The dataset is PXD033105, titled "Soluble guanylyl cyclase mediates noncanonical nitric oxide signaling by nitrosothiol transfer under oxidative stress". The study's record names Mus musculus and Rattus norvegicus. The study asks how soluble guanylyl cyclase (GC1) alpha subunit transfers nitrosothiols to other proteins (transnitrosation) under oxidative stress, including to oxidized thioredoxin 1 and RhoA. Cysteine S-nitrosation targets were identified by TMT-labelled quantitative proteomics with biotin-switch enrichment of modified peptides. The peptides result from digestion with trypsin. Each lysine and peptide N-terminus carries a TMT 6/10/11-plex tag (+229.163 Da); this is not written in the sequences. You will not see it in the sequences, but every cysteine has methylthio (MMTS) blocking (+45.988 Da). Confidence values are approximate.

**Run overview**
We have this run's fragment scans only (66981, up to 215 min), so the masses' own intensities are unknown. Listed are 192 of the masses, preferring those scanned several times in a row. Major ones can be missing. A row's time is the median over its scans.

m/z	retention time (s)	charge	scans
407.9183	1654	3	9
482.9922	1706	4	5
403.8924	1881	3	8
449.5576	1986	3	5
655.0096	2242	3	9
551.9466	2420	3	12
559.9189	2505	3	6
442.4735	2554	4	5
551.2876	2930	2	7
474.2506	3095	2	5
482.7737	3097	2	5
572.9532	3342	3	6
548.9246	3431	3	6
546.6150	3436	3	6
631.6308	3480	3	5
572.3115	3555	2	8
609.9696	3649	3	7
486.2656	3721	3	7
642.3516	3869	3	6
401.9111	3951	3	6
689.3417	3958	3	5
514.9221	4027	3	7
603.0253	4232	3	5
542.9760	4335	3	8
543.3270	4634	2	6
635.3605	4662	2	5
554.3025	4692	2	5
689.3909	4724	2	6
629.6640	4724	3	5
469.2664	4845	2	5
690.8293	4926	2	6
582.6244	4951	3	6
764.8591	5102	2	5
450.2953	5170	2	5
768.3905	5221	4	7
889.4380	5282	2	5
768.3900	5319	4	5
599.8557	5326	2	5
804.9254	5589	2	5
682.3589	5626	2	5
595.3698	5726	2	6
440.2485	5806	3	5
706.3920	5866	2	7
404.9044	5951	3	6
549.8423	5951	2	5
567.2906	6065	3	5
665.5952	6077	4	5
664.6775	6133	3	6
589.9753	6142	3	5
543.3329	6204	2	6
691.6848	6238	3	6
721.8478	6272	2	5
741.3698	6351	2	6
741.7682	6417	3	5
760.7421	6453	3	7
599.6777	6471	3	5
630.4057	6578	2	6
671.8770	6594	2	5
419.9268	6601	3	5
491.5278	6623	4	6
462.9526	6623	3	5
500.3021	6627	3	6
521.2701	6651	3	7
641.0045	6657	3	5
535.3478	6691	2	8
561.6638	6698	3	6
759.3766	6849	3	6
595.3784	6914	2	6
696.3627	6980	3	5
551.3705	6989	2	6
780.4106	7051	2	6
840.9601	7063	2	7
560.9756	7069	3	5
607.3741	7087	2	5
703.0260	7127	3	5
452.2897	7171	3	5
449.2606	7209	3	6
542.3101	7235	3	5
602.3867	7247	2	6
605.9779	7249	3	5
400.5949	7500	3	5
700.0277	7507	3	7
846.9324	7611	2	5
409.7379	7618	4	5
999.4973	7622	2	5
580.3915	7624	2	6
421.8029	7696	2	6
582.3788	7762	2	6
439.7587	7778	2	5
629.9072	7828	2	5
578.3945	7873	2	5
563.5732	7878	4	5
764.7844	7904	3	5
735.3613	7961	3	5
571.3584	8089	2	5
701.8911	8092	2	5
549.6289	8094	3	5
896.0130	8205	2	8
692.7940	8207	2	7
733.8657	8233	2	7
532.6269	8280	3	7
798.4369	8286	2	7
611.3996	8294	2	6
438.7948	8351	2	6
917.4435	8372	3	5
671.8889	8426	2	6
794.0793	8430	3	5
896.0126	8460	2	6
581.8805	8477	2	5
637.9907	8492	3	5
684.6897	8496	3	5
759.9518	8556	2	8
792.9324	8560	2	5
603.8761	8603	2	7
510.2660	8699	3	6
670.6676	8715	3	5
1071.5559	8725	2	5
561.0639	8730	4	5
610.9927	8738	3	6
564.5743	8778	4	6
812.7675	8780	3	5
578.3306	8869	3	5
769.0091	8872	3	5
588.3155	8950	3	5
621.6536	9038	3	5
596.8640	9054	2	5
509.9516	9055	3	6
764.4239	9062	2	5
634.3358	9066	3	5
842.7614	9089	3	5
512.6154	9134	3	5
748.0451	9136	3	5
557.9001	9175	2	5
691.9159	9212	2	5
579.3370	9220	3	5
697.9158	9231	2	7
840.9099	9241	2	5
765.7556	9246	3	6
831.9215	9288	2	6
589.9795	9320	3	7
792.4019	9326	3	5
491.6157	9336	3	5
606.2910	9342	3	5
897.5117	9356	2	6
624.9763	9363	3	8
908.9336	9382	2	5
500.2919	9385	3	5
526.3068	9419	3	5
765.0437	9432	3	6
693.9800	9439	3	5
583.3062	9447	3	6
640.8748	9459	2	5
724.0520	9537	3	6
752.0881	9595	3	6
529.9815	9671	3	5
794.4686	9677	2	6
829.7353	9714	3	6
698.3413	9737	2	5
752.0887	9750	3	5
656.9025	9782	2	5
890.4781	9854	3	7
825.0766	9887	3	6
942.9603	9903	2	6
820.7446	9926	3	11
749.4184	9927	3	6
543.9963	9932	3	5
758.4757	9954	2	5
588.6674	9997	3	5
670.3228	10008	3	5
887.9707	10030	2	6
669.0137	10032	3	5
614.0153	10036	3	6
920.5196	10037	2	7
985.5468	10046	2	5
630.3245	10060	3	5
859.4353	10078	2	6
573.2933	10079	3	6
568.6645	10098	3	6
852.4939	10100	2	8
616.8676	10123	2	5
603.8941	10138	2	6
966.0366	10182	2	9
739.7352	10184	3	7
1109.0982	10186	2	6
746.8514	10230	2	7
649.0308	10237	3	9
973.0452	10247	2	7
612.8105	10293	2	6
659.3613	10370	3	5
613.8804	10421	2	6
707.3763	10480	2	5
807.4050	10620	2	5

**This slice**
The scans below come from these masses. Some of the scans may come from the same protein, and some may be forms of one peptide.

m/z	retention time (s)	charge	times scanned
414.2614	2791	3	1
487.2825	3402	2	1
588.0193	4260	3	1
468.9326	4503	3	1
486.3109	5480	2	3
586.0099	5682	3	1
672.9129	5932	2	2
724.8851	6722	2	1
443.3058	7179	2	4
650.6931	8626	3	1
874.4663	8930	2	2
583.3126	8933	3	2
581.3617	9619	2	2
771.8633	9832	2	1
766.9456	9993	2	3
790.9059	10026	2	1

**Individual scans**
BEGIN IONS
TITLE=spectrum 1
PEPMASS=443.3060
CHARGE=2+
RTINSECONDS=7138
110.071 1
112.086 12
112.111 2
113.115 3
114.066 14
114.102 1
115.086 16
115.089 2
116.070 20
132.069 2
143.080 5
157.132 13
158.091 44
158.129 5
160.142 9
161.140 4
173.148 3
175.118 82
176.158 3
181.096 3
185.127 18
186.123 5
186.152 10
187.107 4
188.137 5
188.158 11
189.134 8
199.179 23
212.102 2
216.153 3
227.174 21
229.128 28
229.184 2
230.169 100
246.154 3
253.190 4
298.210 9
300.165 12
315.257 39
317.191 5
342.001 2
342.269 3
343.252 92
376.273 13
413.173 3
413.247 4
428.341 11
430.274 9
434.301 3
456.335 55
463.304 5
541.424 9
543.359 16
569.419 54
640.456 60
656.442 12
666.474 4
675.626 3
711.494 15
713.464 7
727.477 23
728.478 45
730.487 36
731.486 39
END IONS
Best candidate: none found

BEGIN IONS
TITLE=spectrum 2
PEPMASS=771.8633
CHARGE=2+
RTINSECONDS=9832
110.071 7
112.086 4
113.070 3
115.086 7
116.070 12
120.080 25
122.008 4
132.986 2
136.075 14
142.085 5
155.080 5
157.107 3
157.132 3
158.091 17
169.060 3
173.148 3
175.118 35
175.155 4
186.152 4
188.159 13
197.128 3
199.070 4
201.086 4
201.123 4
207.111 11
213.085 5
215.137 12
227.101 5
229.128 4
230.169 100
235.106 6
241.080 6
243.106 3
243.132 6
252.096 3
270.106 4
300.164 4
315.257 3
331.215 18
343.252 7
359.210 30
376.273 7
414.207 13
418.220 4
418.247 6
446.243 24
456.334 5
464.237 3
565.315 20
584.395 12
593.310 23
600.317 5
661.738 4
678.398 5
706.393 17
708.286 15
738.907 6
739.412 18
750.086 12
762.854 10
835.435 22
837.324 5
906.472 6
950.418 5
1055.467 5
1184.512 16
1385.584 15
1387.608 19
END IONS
Best candidate: ESFLEACQNAR
Confidence: 99%
Other contenders: none in contention
From: Squalene monooxygenase (Sqle, P52020, Rattus norvegicus)
Interpreted peaks: 175.118 is y1 | 708.286 is y6 | 837.324 is y7 | 950.418 is y8 | 1184.512 is y10 | 359.210 is b1 | 446.243 is b2 | 593.310 is b3 | 706.393 is b4 | 835.435 is b5 | 906.472 is b6 | 1055.467 is b7 | 157.107 is y1-H2O | 158.091 is y1-NH3 | 229.128 is y2-NH3 | 331.215 is a1 | 418.247 is a2 | 565.315 is a3 | 678.398 is a4 | 762.854 is precursor-H2O^2 | 201.086 is internal EA | 207.111 is internal SF-CO | 215.137 is internal LE-CO | 235.106 is internal SF | 243.106 is internal QN | 243.132 is internal LE | 112.086 is immonium R-NH3 | 120.080 is immonium F | 230.169 is tag ion

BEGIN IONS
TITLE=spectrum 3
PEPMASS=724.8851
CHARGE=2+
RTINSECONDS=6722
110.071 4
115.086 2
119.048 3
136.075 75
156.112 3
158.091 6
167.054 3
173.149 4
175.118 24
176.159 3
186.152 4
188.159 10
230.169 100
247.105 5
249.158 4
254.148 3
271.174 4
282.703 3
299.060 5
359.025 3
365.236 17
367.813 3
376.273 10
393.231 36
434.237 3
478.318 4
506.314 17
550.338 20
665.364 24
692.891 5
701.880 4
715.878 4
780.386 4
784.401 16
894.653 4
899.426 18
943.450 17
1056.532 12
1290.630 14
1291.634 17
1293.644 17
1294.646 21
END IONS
Best candidate: YIYDDSSK
Confidence: 99%
Other contenders: none in contention
From: Receptor-type tyrosine-protein phosphatase C (Ptprc, P04157, Rattus norvegicus)
Interpreted peaks: 376.273 is y1 | 550.338 is y3 | 665.364 is y4 | 780.386 is y5 | 943.450 is y6 | 1056.532 is y7 | 393.231 is b1 | 506.314 is b2 | 784.401 is b4 | 899.426 is b5 | 365.236 is a1 | 478.318 is a2 | 715.878 is precursor-H2O^2 | 136.075 is immonium Y | 230.169 is tag ion

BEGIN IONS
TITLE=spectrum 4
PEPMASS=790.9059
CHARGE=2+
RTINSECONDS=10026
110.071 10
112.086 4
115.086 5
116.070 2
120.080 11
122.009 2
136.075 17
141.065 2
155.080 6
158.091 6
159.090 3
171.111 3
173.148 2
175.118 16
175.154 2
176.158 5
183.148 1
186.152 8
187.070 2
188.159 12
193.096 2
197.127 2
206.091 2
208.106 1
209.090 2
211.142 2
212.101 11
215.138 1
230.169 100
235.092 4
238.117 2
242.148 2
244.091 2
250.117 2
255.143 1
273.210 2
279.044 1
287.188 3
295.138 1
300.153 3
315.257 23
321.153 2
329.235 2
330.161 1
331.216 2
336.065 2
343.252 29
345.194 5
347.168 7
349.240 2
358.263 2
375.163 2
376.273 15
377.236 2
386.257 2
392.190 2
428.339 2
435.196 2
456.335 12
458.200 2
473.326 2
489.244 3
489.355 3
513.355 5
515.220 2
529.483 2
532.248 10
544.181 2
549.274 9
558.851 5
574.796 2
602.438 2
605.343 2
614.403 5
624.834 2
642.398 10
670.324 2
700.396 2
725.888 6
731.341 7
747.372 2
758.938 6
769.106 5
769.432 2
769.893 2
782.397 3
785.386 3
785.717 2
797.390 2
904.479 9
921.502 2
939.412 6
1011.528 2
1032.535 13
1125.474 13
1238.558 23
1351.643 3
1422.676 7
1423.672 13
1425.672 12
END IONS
Best candidate: ILGECLQPGGYR
Confidence: 99%
Other contenders: none in contention
From: Squalene monooxygenase (Sqle, P52020, Rattus norvegicus)
Interpreted peaks: 175.118 is y1 | 549.274 is y5 | 939.412 is y8 | 1125.474 is y10 | 1238.558 is y11 | 343.252 is b1 | 456.335 is b2 | 513.355 is b3 | 642.398 is b4 | 904.479 is b6 | 1032.535 is b7 | 158.091 is y1-NH3 | 321.153 is y2-NH3 | 435.196 is y4-NH3 | 532.248 is y5-NH3 | 315.257 is a1 | 428.339 is a2 | 614.403 is a4 | 782.397 is precursor-NH3^2 | 212.101 is internal PGG | 300.153 is internal LGE | 336.065 is internal GEC | 375.163 is internal PGGY | 112.086 is immonium R-NH3 | 136.075 is immonium Y | 230.169 is tag ion

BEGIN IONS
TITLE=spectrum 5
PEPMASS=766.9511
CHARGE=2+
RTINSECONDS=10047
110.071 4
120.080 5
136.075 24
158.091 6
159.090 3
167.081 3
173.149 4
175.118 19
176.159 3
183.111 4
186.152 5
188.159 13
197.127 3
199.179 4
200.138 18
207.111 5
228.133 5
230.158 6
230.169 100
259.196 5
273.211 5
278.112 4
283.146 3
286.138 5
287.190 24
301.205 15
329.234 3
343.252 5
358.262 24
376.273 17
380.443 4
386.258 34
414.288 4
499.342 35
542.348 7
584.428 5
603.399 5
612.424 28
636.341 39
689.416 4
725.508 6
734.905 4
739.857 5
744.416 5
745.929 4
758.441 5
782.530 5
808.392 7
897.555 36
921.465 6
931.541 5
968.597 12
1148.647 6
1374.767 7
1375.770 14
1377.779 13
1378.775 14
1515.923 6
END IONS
Best candidate: GVLILGDAYNLR
Confidence: 50%
Other contenders: GVLLLGDAYNLR - 50%
Leucine and isoleucine cannot be told apart here.
From: Squalene monooxygenase (Sqle, P52020, Rattus norvegicus)
Interpreted peaks (best match): 175.118 is y1 | 636.341 is y5 | 808.392 is y7 | 921.465 is y8 | 287.190 is b1 | 386.258 is b2 | 499.342 is b3 | 612.424 is b4 | 725.508 is b5 | 782.530 is b6 | 897.555 is b7 | 968.597 is b8 | 158.091 is y1-NH3 | 259.196 is a1 | 358.262 is a2 | 584.428 is a4 | 758.441 is precursor-NH3^2 | 200.138 is internal NL-CO | 228.133 is internal NL | 278.112 is internal YN | 286.138 is internal LGD | 136.075 is immonium Y | 230.169 is tag ion

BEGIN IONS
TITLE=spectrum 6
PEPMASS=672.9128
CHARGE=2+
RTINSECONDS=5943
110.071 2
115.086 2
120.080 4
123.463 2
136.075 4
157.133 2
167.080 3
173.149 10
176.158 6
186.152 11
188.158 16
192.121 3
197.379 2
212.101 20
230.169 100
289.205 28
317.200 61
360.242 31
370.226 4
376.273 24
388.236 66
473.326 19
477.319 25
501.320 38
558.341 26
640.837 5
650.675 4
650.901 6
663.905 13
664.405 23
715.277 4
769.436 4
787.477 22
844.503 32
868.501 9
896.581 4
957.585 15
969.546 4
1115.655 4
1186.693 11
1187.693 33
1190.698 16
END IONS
Best candidate: SALGPNVTK
Confidence: 99%
Other contenders: none in contention
From: Zinc finger CCCH domain-containing protein 15 (Zc3h15, Q6U6G5, Rattus norvegicus)
Interpreted peaks: 376.273 is y1 | 477.319 is y2 | 787.477 is y5 | 844.503 is y6 | 957.585 is y7 | 317.200 is b1 | 388.236 is b2 | 501.320 is b3 | 558.341 is b4 | 769.436 is b6 | 868.501 is b7 | 969.546 is b8 | 370.226 is b2-H2O | 289.205 is a1 | 360.242 is a2 | 473.326 is a3 | 663.905 is precursor-H2O^2 | 212.101 is internal PN | 230.169 is tag ion

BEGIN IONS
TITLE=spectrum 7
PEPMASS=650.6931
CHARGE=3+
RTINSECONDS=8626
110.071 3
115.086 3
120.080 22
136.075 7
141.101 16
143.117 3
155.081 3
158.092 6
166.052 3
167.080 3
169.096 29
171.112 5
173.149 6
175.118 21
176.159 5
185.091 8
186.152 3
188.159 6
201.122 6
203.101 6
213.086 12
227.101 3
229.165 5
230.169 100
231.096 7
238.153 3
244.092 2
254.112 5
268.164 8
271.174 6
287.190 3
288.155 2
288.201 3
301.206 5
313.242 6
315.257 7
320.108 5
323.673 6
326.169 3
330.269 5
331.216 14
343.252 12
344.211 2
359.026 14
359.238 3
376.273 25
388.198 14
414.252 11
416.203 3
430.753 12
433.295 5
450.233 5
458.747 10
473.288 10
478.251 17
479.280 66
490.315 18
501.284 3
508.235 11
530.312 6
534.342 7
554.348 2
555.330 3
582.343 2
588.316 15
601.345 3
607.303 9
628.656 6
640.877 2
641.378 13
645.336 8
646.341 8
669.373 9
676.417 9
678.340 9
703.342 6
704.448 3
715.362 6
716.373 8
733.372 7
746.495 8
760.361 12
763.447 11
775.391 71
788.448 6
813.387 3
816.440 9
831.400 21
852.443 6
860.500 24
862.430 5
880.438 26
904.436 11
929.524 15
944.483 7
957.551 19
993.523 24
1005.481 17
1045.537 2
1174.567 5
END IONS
Best candidate: TM[Oxidation]PASFLPPSSVNK
Confidence: 99%
Other contenders: none in contention
From: Squalene monooxygenase (Sqle, P52020, Rattus norvegicus)
Interpreted peaks: 376.273 is y1 | 490.315 is y2 | 676.417 is y4 | 763.447 is y5 | 860.500 is y6 | 430.753 is y6^2 | 957.551 is y7 | 479.280 is y7^2 | 331.216 is b1 | 478.251 is b2 | 646.341 is b4 | 733.372 is b5 | 880.438 is b6 | 993.523 is b7 | 473.288 is y2-NH3 | 414.252 is b2-CH4SO | 582.343 is b4-CH4SO | 669.373 is b5-CH4SO | 715.362 is b5-H2O | 816.440 is b6-CH4SO | 862.430 is b6-H2O | 929.524 is b7-CH4SO | 852.443 is a6 | 120.080 is immonium F | 230.169 is tag ion

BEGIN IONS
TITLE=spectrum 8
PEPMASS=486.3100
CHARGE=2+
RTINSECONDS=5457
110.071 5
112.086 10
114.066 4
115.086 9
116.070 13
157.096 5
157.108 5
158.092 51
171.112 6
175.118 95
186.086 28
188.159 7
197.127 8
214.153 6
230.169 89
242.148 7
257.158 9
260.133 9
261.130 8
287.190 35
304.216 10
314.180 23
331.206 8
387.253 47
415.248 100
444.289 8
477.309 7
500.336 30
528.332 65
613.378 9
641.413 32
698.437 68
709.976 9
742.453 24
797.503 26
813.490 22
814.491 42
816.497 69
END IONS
Best candidate: GQLIGVR
Confidence: 99%
Other contenders: none in contention
From: Nebulin-related anchoring protein (Nrap, D4A4K6, Rattus norvegicus)
Interpreted peaks: 175.118 is y1 | 331.206 is y3 | 444.289 is y4 | 287.190 is b1 | 415.248 is b2 | 528.332 is b3 | 641.413 is b4 | 698.437 is b5 | 797.503 is b6 | 157.108 is y1-H2O | 158.092 is y1-NH3 | 257.158 is y2-NH3 | 314.180 is y3-NH3 | 387.253 is a2 | 500.336 is a3 | 477.309 is precursor-H2O^2 | 157.096 is internal GV | 171.112 is internal IG | 214.153 is internal QL-CO | 242.148 is internal QL | 112.086 is immonium R-NH3 | 230.169 is tag ion

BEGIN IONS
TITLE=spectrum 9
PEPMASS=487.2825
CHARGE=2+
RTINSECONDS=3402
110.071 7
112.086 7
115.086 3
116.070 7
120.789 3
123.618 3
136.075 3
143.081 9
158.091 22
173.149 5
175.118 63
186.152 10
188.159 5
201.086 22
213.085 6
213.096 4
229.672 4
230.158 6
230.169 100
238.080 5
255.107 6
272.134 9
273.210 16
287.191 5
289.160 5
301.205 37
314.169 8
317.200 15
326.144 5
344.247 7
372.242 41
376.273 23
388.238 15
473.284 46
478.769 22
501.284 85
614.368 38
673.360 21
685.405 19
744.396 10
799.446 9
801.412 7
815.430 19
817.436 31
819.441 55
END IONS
Best candidate: AAELANR
Confidence: 99%
Other contenders: none in contention
From: Nebulin-related anchoring protein (Nrap, D4A4K6, Rattus norvegicus)
Interpreted peaks: 175.118 is y1 | 289.160 is y2 | 473.284 is y4 | 673.360 is y6 | 301.205 is b1 | 372.242 is b2 | 501.284 is b3 | 614.368 is b4 | 685.405 is b5 | 799.446 is b6 | 158.091 is y1-NH3 | 272.134 is y2-NH3 | 273.210 is a1 | 344.247 is a2 | 478.769 is precursor-NH3^2 | 201.086 is internal AE | 314.169 is internal AEL | 112.086 is immonium R-NH3 | 230.169 is tag ion

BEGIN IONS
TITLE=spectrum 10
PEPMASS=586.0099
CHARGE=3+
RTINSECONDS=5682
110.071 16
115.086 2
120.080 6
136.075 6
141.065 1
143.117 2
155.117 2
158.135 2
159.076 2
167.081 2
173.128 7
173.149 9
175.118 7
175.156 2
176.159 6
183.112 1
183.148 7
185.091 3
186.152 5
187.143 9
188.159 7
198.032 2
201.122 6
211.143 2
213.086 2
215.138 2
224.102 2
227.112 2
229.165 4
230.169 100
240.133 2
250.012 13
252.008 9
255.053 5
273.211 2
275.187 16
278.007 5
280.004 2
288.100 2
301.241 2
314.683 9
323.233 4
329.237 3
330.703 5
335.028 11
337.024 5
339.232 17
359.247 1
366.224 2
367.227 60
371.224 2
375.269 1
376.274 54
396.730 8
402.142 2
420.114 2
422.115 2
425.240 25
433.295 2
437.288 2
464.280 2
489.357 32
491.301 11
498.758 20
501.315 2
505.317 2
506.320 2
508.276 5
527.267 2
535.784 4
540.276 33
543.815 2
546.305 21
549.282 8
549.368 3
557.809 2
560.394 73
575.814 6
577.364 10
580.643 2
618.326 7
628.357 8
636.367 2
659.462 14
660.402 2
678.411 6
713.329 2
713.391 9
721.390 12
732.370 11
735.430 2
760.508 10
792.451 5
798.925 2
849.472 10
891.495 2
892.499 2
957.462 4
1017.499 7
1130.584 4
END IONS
Best candidate: HPLTGGGM[Oxidation]TVALK
Confidence: 99%
Other contenders: none in contention
From: Squalene monooxygenase (Sqle, P52020, Rattus norvegicus)
Interpreted peaks: 376.274 is y1 | 489.357 is y2 | 560.394 is y3 | 659.462 is y4 | 760.508 is y5 | 367.227 is b1 | 464.280 is b2 | 577.364 is b3 | 678.411 is b4 | 735.430 is b5 | 792.451 is b6 | 396.730 is b6^2 | 849.472 is b7 | 425.240 is b7^2 | 498.758 is b8^2 | 549.282 is b9^2 | 359.247 is y1-NH3 | 660.402 is b4-H2O | 330.703 is b4-H2O^2 | 540.276 is b9-H2O^2 | 339.232 is a1 | 549.368 is a3 | 141.065 is internal TG-H2O | 159.076 is internal TG | 173.128 is internal TV-CO | 183.112 is internal TV-H2O | 183.148 is internal PL-CO | 187.143 is internal LT-CO | 201.122 is internal TV | 211.143 is internal PL | 215.138 is internal LT | 110.071 is immonium H | 230.169 is tag ion
Apparently also in the isolation window: VSSDNVADLHDK (3+), giving 491.301 is y2 | 618.326 is b4 | 628.357 is y3 | 732.370 is b5 | 1017.499 is b8 | 1130.584 is b9

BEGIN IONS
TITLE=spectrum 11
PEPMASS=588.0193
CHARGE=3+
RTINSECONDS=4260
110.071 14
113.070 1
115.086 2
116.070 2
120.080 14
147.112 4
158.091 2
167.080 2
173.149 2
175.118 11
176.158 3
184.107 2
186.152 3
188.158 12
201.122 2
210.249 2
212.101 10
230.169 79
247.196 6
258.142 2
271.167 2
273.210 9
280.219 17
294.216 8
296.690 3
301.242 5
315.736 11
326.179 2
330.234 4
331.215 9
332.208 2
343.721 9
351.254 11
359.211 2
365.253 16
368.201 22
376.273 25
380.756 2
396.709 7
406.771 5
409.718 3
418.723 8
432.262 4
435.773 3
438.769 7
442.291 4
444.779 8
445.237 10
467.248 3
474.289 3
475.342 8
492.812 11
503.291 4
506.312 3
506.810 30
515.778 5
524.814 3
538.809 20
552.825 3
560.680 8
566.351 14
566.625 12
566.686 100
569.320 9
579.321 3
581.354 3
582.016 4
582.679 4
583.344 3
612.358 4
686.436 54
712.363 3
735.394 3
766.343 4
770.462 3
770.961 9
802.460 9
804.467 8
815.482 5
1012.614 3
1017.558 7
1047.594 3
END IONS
Best candidate: KAAM[Oxidation]AEPNVK
Confidence: 99%
Other contenders: none in contention
From: Squalene monooxygenase (Sqle, P52020, Rattus norvegicus)
Interpreted peaks: 376.273 is y1 | 475.342 is y2 | 686.436 is y4 | 343.721 is y4^2 | 815.482 is y5 | 294.216 is b1^2 | 365.253 is b3^2 | 438.769 is b4^2 | 474.289 is b5^2 | 538.809 is b6^2 | 1012.614 is b6-CH4SO | 566.686 is precursor-CH4SO^3 | 582.016 is precursor-H2O^3 | 230.169 is tag ion

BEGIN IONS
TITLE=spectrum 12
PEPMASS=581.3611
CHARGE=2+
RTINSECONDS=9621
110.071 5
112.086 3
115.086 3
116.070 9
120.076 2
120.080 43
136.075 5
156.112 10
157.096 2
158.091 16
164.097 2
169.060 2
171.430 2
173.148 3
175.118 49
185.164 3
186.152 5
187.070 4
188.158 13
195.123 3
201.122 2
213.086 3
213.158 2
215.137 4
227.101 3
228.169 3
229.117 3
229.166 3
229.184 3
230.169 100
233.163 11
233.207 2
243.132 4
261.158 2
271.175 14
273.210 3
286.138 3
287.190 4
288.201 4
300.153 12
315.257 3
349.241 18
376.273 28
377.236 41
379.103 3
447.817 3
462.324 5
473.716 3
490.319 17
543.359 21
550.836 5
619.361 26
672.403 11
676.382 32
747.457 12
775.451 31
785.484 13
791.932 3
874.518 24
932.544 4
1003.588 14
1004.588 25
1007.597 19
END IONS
Best candidate: FIEGVVLR
Confidence: 99%
Other contenders: none in contention
From: Squalene monooxygenase (Sqle, P52020, Rattus norvegicus)
Interpreted peaks: 175.118 is y1 | 288.201 is y2 | 543.359 is y5 | 672.403 is y6 | 785.484 is y7 | 377.236 is b1 | 490.319 is b2 | 619.361 is b3 | 676.382 is b4 | 775.451 is b5 | 874.518 is b6 | 158.091 is y1-NH3 | 271.175 is y2-NH3 | 349.241 is a1 | 462.324 is a2 | 747.457 is a5 | 157.096 is internal GV | 169.060 is internal EG-H2O | 185.164 is internal VL-CO | 187.070 is internal EG | 213.158 is internal VL | 215.137 is internal IE-CO | 243.132 is internal IE | 286.138 is internal EGV | 300.153 is internal IEG | 112.086 is immonium R-NH3 | 120.080 is immonium F | 230.169 is tag ion

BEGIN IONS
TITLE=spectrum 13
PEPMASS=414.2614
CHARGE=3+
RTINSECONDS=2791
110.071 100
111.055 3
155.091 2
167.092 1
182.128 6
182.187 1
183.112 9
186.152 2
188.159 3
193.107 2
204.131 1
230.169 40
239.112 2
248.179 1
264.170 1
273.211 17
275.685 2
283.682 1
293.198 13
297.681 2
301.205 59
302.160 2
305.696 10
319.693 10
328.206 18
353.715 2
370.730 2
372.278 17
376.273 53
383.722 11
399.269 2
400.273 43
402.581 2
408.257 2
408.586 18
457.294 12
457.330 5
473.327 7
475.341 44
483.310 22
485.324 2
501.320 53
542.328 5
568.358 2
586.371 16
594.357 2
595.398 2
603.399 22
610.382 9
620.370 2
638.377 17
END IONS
Best candidate: AVTHQVK
Confidence: 99%
Other contenders: none in contention
From: Zinc finger CCCH domain-containing protein 15 (Zc3h15, Q6U6G5, Rattus norvegicus)
Interpreted peaks: 376.273 is y1 | 475.341 is y2 | 603.399 is y3 | 370.730 is y4^2 | 301.205 is b1 | 400.273 is b2 | 501.320 is b3 | 638.377 is b4 | 319.693 is b4^2 | 383.722 is b5^2 | 457.330 is y2-H2O | 586.371 is y3-NH3 | 483.310 is b3-H2O | 620.370 is b4-H2O | 273.211 is a1 | 372.278 is a2 | 473.327 is a3 | 610.382 is a4 | 408.257 is precursor-H2O^3 | 408.586 is precursor-NH3^3 | 239.112 is internal TH | 110.071 is immonium H | 230.169 is tag ion

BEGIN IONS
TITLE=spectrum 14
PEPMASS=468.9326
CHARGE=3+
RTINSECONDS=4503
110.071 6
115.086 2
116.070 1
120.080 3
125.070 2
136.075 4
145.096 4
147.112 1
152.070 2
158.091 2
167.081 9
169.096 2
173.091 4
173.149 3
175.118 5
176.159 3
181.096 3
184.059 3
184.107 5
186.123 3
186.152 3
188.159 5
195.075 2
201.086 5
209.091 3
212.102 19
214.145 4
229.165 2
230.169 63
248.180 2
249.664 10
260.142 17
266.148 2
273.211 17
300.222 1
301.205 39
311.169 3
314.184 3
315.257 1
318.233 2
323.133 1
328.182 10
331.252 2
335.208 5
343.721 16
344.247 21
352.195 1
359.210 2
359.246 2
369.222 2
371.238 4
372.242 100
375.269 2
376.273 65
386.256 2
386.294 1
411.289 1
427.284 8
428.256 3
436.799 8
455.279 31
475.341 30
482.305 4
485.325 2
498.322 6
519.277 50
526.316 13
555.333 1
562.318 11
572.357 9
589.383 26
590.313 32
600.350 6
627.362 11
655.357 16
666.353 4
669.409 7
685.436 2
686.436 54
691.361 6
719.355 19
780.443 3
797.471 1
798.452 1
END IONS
Relative to scan 11, this peptide measures about 357.26 Da lighter. Shared peaks include scan 11's y1, y2, y4 and y4^2.
Best candidate: AAM[Oxidation]AEPNVK
Confidence: 99%
Other contenders: none in contention
From: Squalene monooxygenase (Sqle, P52020, Rattus norvegicus)
Interpreted peaks: 376.273 is y1 | 475.341 is y2 | 589.383 is y3 | 686.436 is y4 | 343.721 is y4^2 | 301.205 is b1 | 372.242 is b2 | 519.277 is b3 | 590.313 is b4 | 719.355 is b5 | 359.246 is y1-NH3 | 572.357 is y3-NH3 | 669.409 is y4-NH3 | 335.208 is y4-NH3^2 | 797.471 is y5-H2O | 798.452 is y5-NH3 | 455.279 is b3-CH4SO | 526.316 is b4-CH4SO | 655.357 is b5-CH4SO | 273.211 is a1 | 344.247 is a2 | 562.318 is a4 | 691.361 is a5 | 173.091 is internal AE-CO | 184.107 is internal PN-CO | 201.086 is internal AE | 212.102 is internal PN | 311.169 is internal PNV | 230.169 is tag ion

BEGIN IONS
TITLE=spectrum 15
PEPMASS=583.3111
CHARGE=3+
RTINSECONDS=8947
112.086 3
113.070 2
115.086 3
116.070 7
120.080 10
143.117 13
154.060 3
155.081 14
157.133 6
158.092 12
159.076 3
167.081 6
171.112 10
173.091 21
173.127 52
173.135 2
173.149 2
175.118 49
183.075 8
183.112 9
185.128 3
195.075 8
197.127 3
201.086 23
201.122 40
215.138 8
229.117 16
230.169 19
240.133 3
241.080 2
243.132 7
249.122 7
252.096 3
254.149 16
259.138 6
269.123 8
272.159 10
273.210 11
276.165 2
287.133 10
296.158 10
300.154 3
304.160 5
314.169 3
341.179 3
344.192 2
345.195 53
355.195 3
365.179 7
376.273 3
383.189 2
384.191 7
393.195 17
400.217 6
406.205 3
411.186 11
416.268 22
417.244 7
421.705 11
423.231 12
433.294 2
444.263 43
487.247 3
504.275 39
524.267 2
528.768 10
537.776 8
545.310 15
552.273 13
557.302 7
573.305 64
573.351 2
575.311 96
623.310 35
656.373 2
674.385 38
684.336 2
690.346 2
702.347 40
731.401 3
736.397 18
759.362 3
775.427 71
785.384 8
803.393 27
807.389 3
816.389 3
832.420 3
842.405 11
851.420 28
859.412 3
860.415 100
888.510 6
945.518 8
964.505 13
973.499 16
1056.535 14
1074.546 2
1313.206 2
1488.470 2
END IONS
Best candidate: DVEETGITVASLER
Confidence: 99%
Other contenders: none in contention
From: Zinc finger CCCH domain-containing protein 15 (Zc3h15, Q6U6G5, Rattus norvegicus)
Interpreted peaks: 175.118 is y1 | 304.160 is y2 | 417.244 is y3 | 504.275 is y4 | 575.311 is y5 | 674.385 is y6 | 775.427 is y7 | 888.510 is y8 | 345.195 is b1 | 444.263 is b2 | 573.305 is b3 | 702.347 is b4 | 803.393 is b5 | 860.415 is b6 | 973.499 is b7 | 1074.546 is b8 | 158.092 is y1-NH3 | 287.133 is y2-NH3 | 400.217 is y3-NH3 | 487.247 is y4-NH3 | 557.302 is y5-H2O | 656.373 is y6-H2O | 684.336 is b4-H2O | 785.384 is b5-H2O | 842.405 is b6-H2O | 1056.535 is b8-H2O | 416.268 is a2 | 545.310 is a3 | 832.420 is a6 | 143.117 is internal GI-CO | 159.076 is internal TG | 171.112 is internal GI | 173.127 is internal TV-CO | 183.112 is internal TV-H2O | 197.127 is internal IT-H2O | 201.122 is internal TV | 215.138 is internal IT | 229.117 is internal VE | 243.132 is internal LE | 254.149 is internal TGI-H2O | 272.159 is internal TGI | 112.086 is immonium R-NH3 | 230.169 is tag ion

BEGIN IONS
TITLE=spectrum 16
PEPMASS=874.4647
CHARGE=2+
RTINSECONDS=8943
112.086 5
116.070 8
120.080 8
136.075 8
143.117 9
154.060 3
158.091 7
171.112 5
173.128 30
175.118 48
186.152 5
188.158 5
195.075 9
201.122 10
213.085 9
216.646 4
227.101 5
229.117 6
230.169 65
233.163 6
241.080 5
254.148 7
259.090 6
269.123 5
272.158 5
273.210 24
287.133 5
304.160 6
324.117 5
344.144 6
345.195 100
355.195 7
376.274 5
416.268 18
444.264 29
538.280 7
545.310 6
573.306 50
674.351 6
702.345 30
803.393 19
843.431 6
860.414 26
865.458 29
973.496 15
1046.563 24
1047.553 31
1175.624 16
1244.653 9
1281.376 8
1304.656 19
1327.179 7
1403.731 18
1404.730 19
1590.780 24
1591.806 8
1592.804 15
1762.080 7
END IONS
Same neutral mass as scan 15, at another charge and at about the same time. Recurring here: scan 15's b2, b3, b4, b5, b6, b7, y1 and y2.
Best candidate: DVEETGITVASLER
Confidence: 99%
Other contenders: none in contention
From: Zinc finger CCCH domain-containing protein 15 (Zc3h15, Q6U6G5, Rattus norvegicus)
Interpreted peaks: 175.118 is y1 | 304.160 is y2 | 1175.624 is y11 | 1304.656 is y12 | 1403.731 is y13 | 345.195 is b1 | 444.264 is b2 | 573.306 is b3 | 702.345 is b4 | 803.393 is b5 | 860.414 is b6 | 973.496 is b7 | 1244.653 is b10 | 158.091 is y1-NH3 | 287.133 is y2-NH3 | 416.268 is a2 | 545.310 is a3 | 674.351 is a4 | 865.458 is precursor-H2O^2 | 143.117 is internal GI-CO | 171.112 is internal GI | 173.128 is internal TV-CO | 201.122 is internal TV | 229.117 is internal VE | 241.080 is internal EE-H2O | 254.148 is internal TGI-H2O | 259.090 is internal EE | 272.158 is internal TGI | 112.086 is immonium R-NH3 | 230.169 is tag ion | 1404.730 is y13 13C

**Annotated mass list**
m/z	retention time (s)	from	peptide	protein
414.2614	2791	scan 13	AVTHQVK	Zc3h15
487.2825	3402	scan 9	AAELANR	Nrap
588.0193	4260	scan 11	KAAM[Oxidation]AEPNVK	Sqle
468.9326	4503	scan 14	AAM[Oxidation]AEPNVK	Sqle
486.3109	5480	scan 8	GQLIGVR	Nrap
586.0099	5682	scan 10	HPLTGGGM[Oxidation]TVALK	Sqle
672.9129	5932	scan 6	SALGPNVTK	Zc3h15
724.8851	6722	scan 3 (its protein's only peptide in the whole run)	YIYDDSSK	Ptprc (rests on one peptide)
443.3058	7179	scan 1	no label	-
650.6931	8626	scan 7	TM[Oxidation]PASFLPPSSVNK	Sqle
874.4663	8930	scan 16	DVEETGITVASLER	Zc3h15
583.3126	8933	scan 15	DVEETGITVASLER	Zc3h15
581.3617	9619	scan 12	FIEGVVLR	Sqle
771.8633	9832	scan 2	ESFLEACQNAR	Sqle
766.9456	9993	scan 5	GVLILGDAYNLR (I or L uncertain)	Sqle
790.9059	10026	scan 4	ILGECLQPGGYR	Sqle

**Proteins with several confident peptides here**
- Scans 2, 4, 5, 7, 10, 11, 12 and 14: 8 peptides of Squalene monooxygenase (Sqle, P52020, Rattus norvegicus). These scans cover residues 161-172, 234-251, 373-383, 386-399 and 401-425 of its 573 residues.
- Scans 6, 13, 15 and 16: 3 peptides of Zinc finger CCCH domain-containing protein 15 (Zc3h15, Q6U6G5, Rattus norvegicus). These scans cover residues 45-51, 241-249 and 341-354 of its 426 residues.
- Scans 8 and 9: 2 peptides of Nebulin-related anchoring protein (Nrap, D4A4K6, Rattus norvegicus). These scans cover residues 1315-1321 and 1679-1685 of its 1728 residues.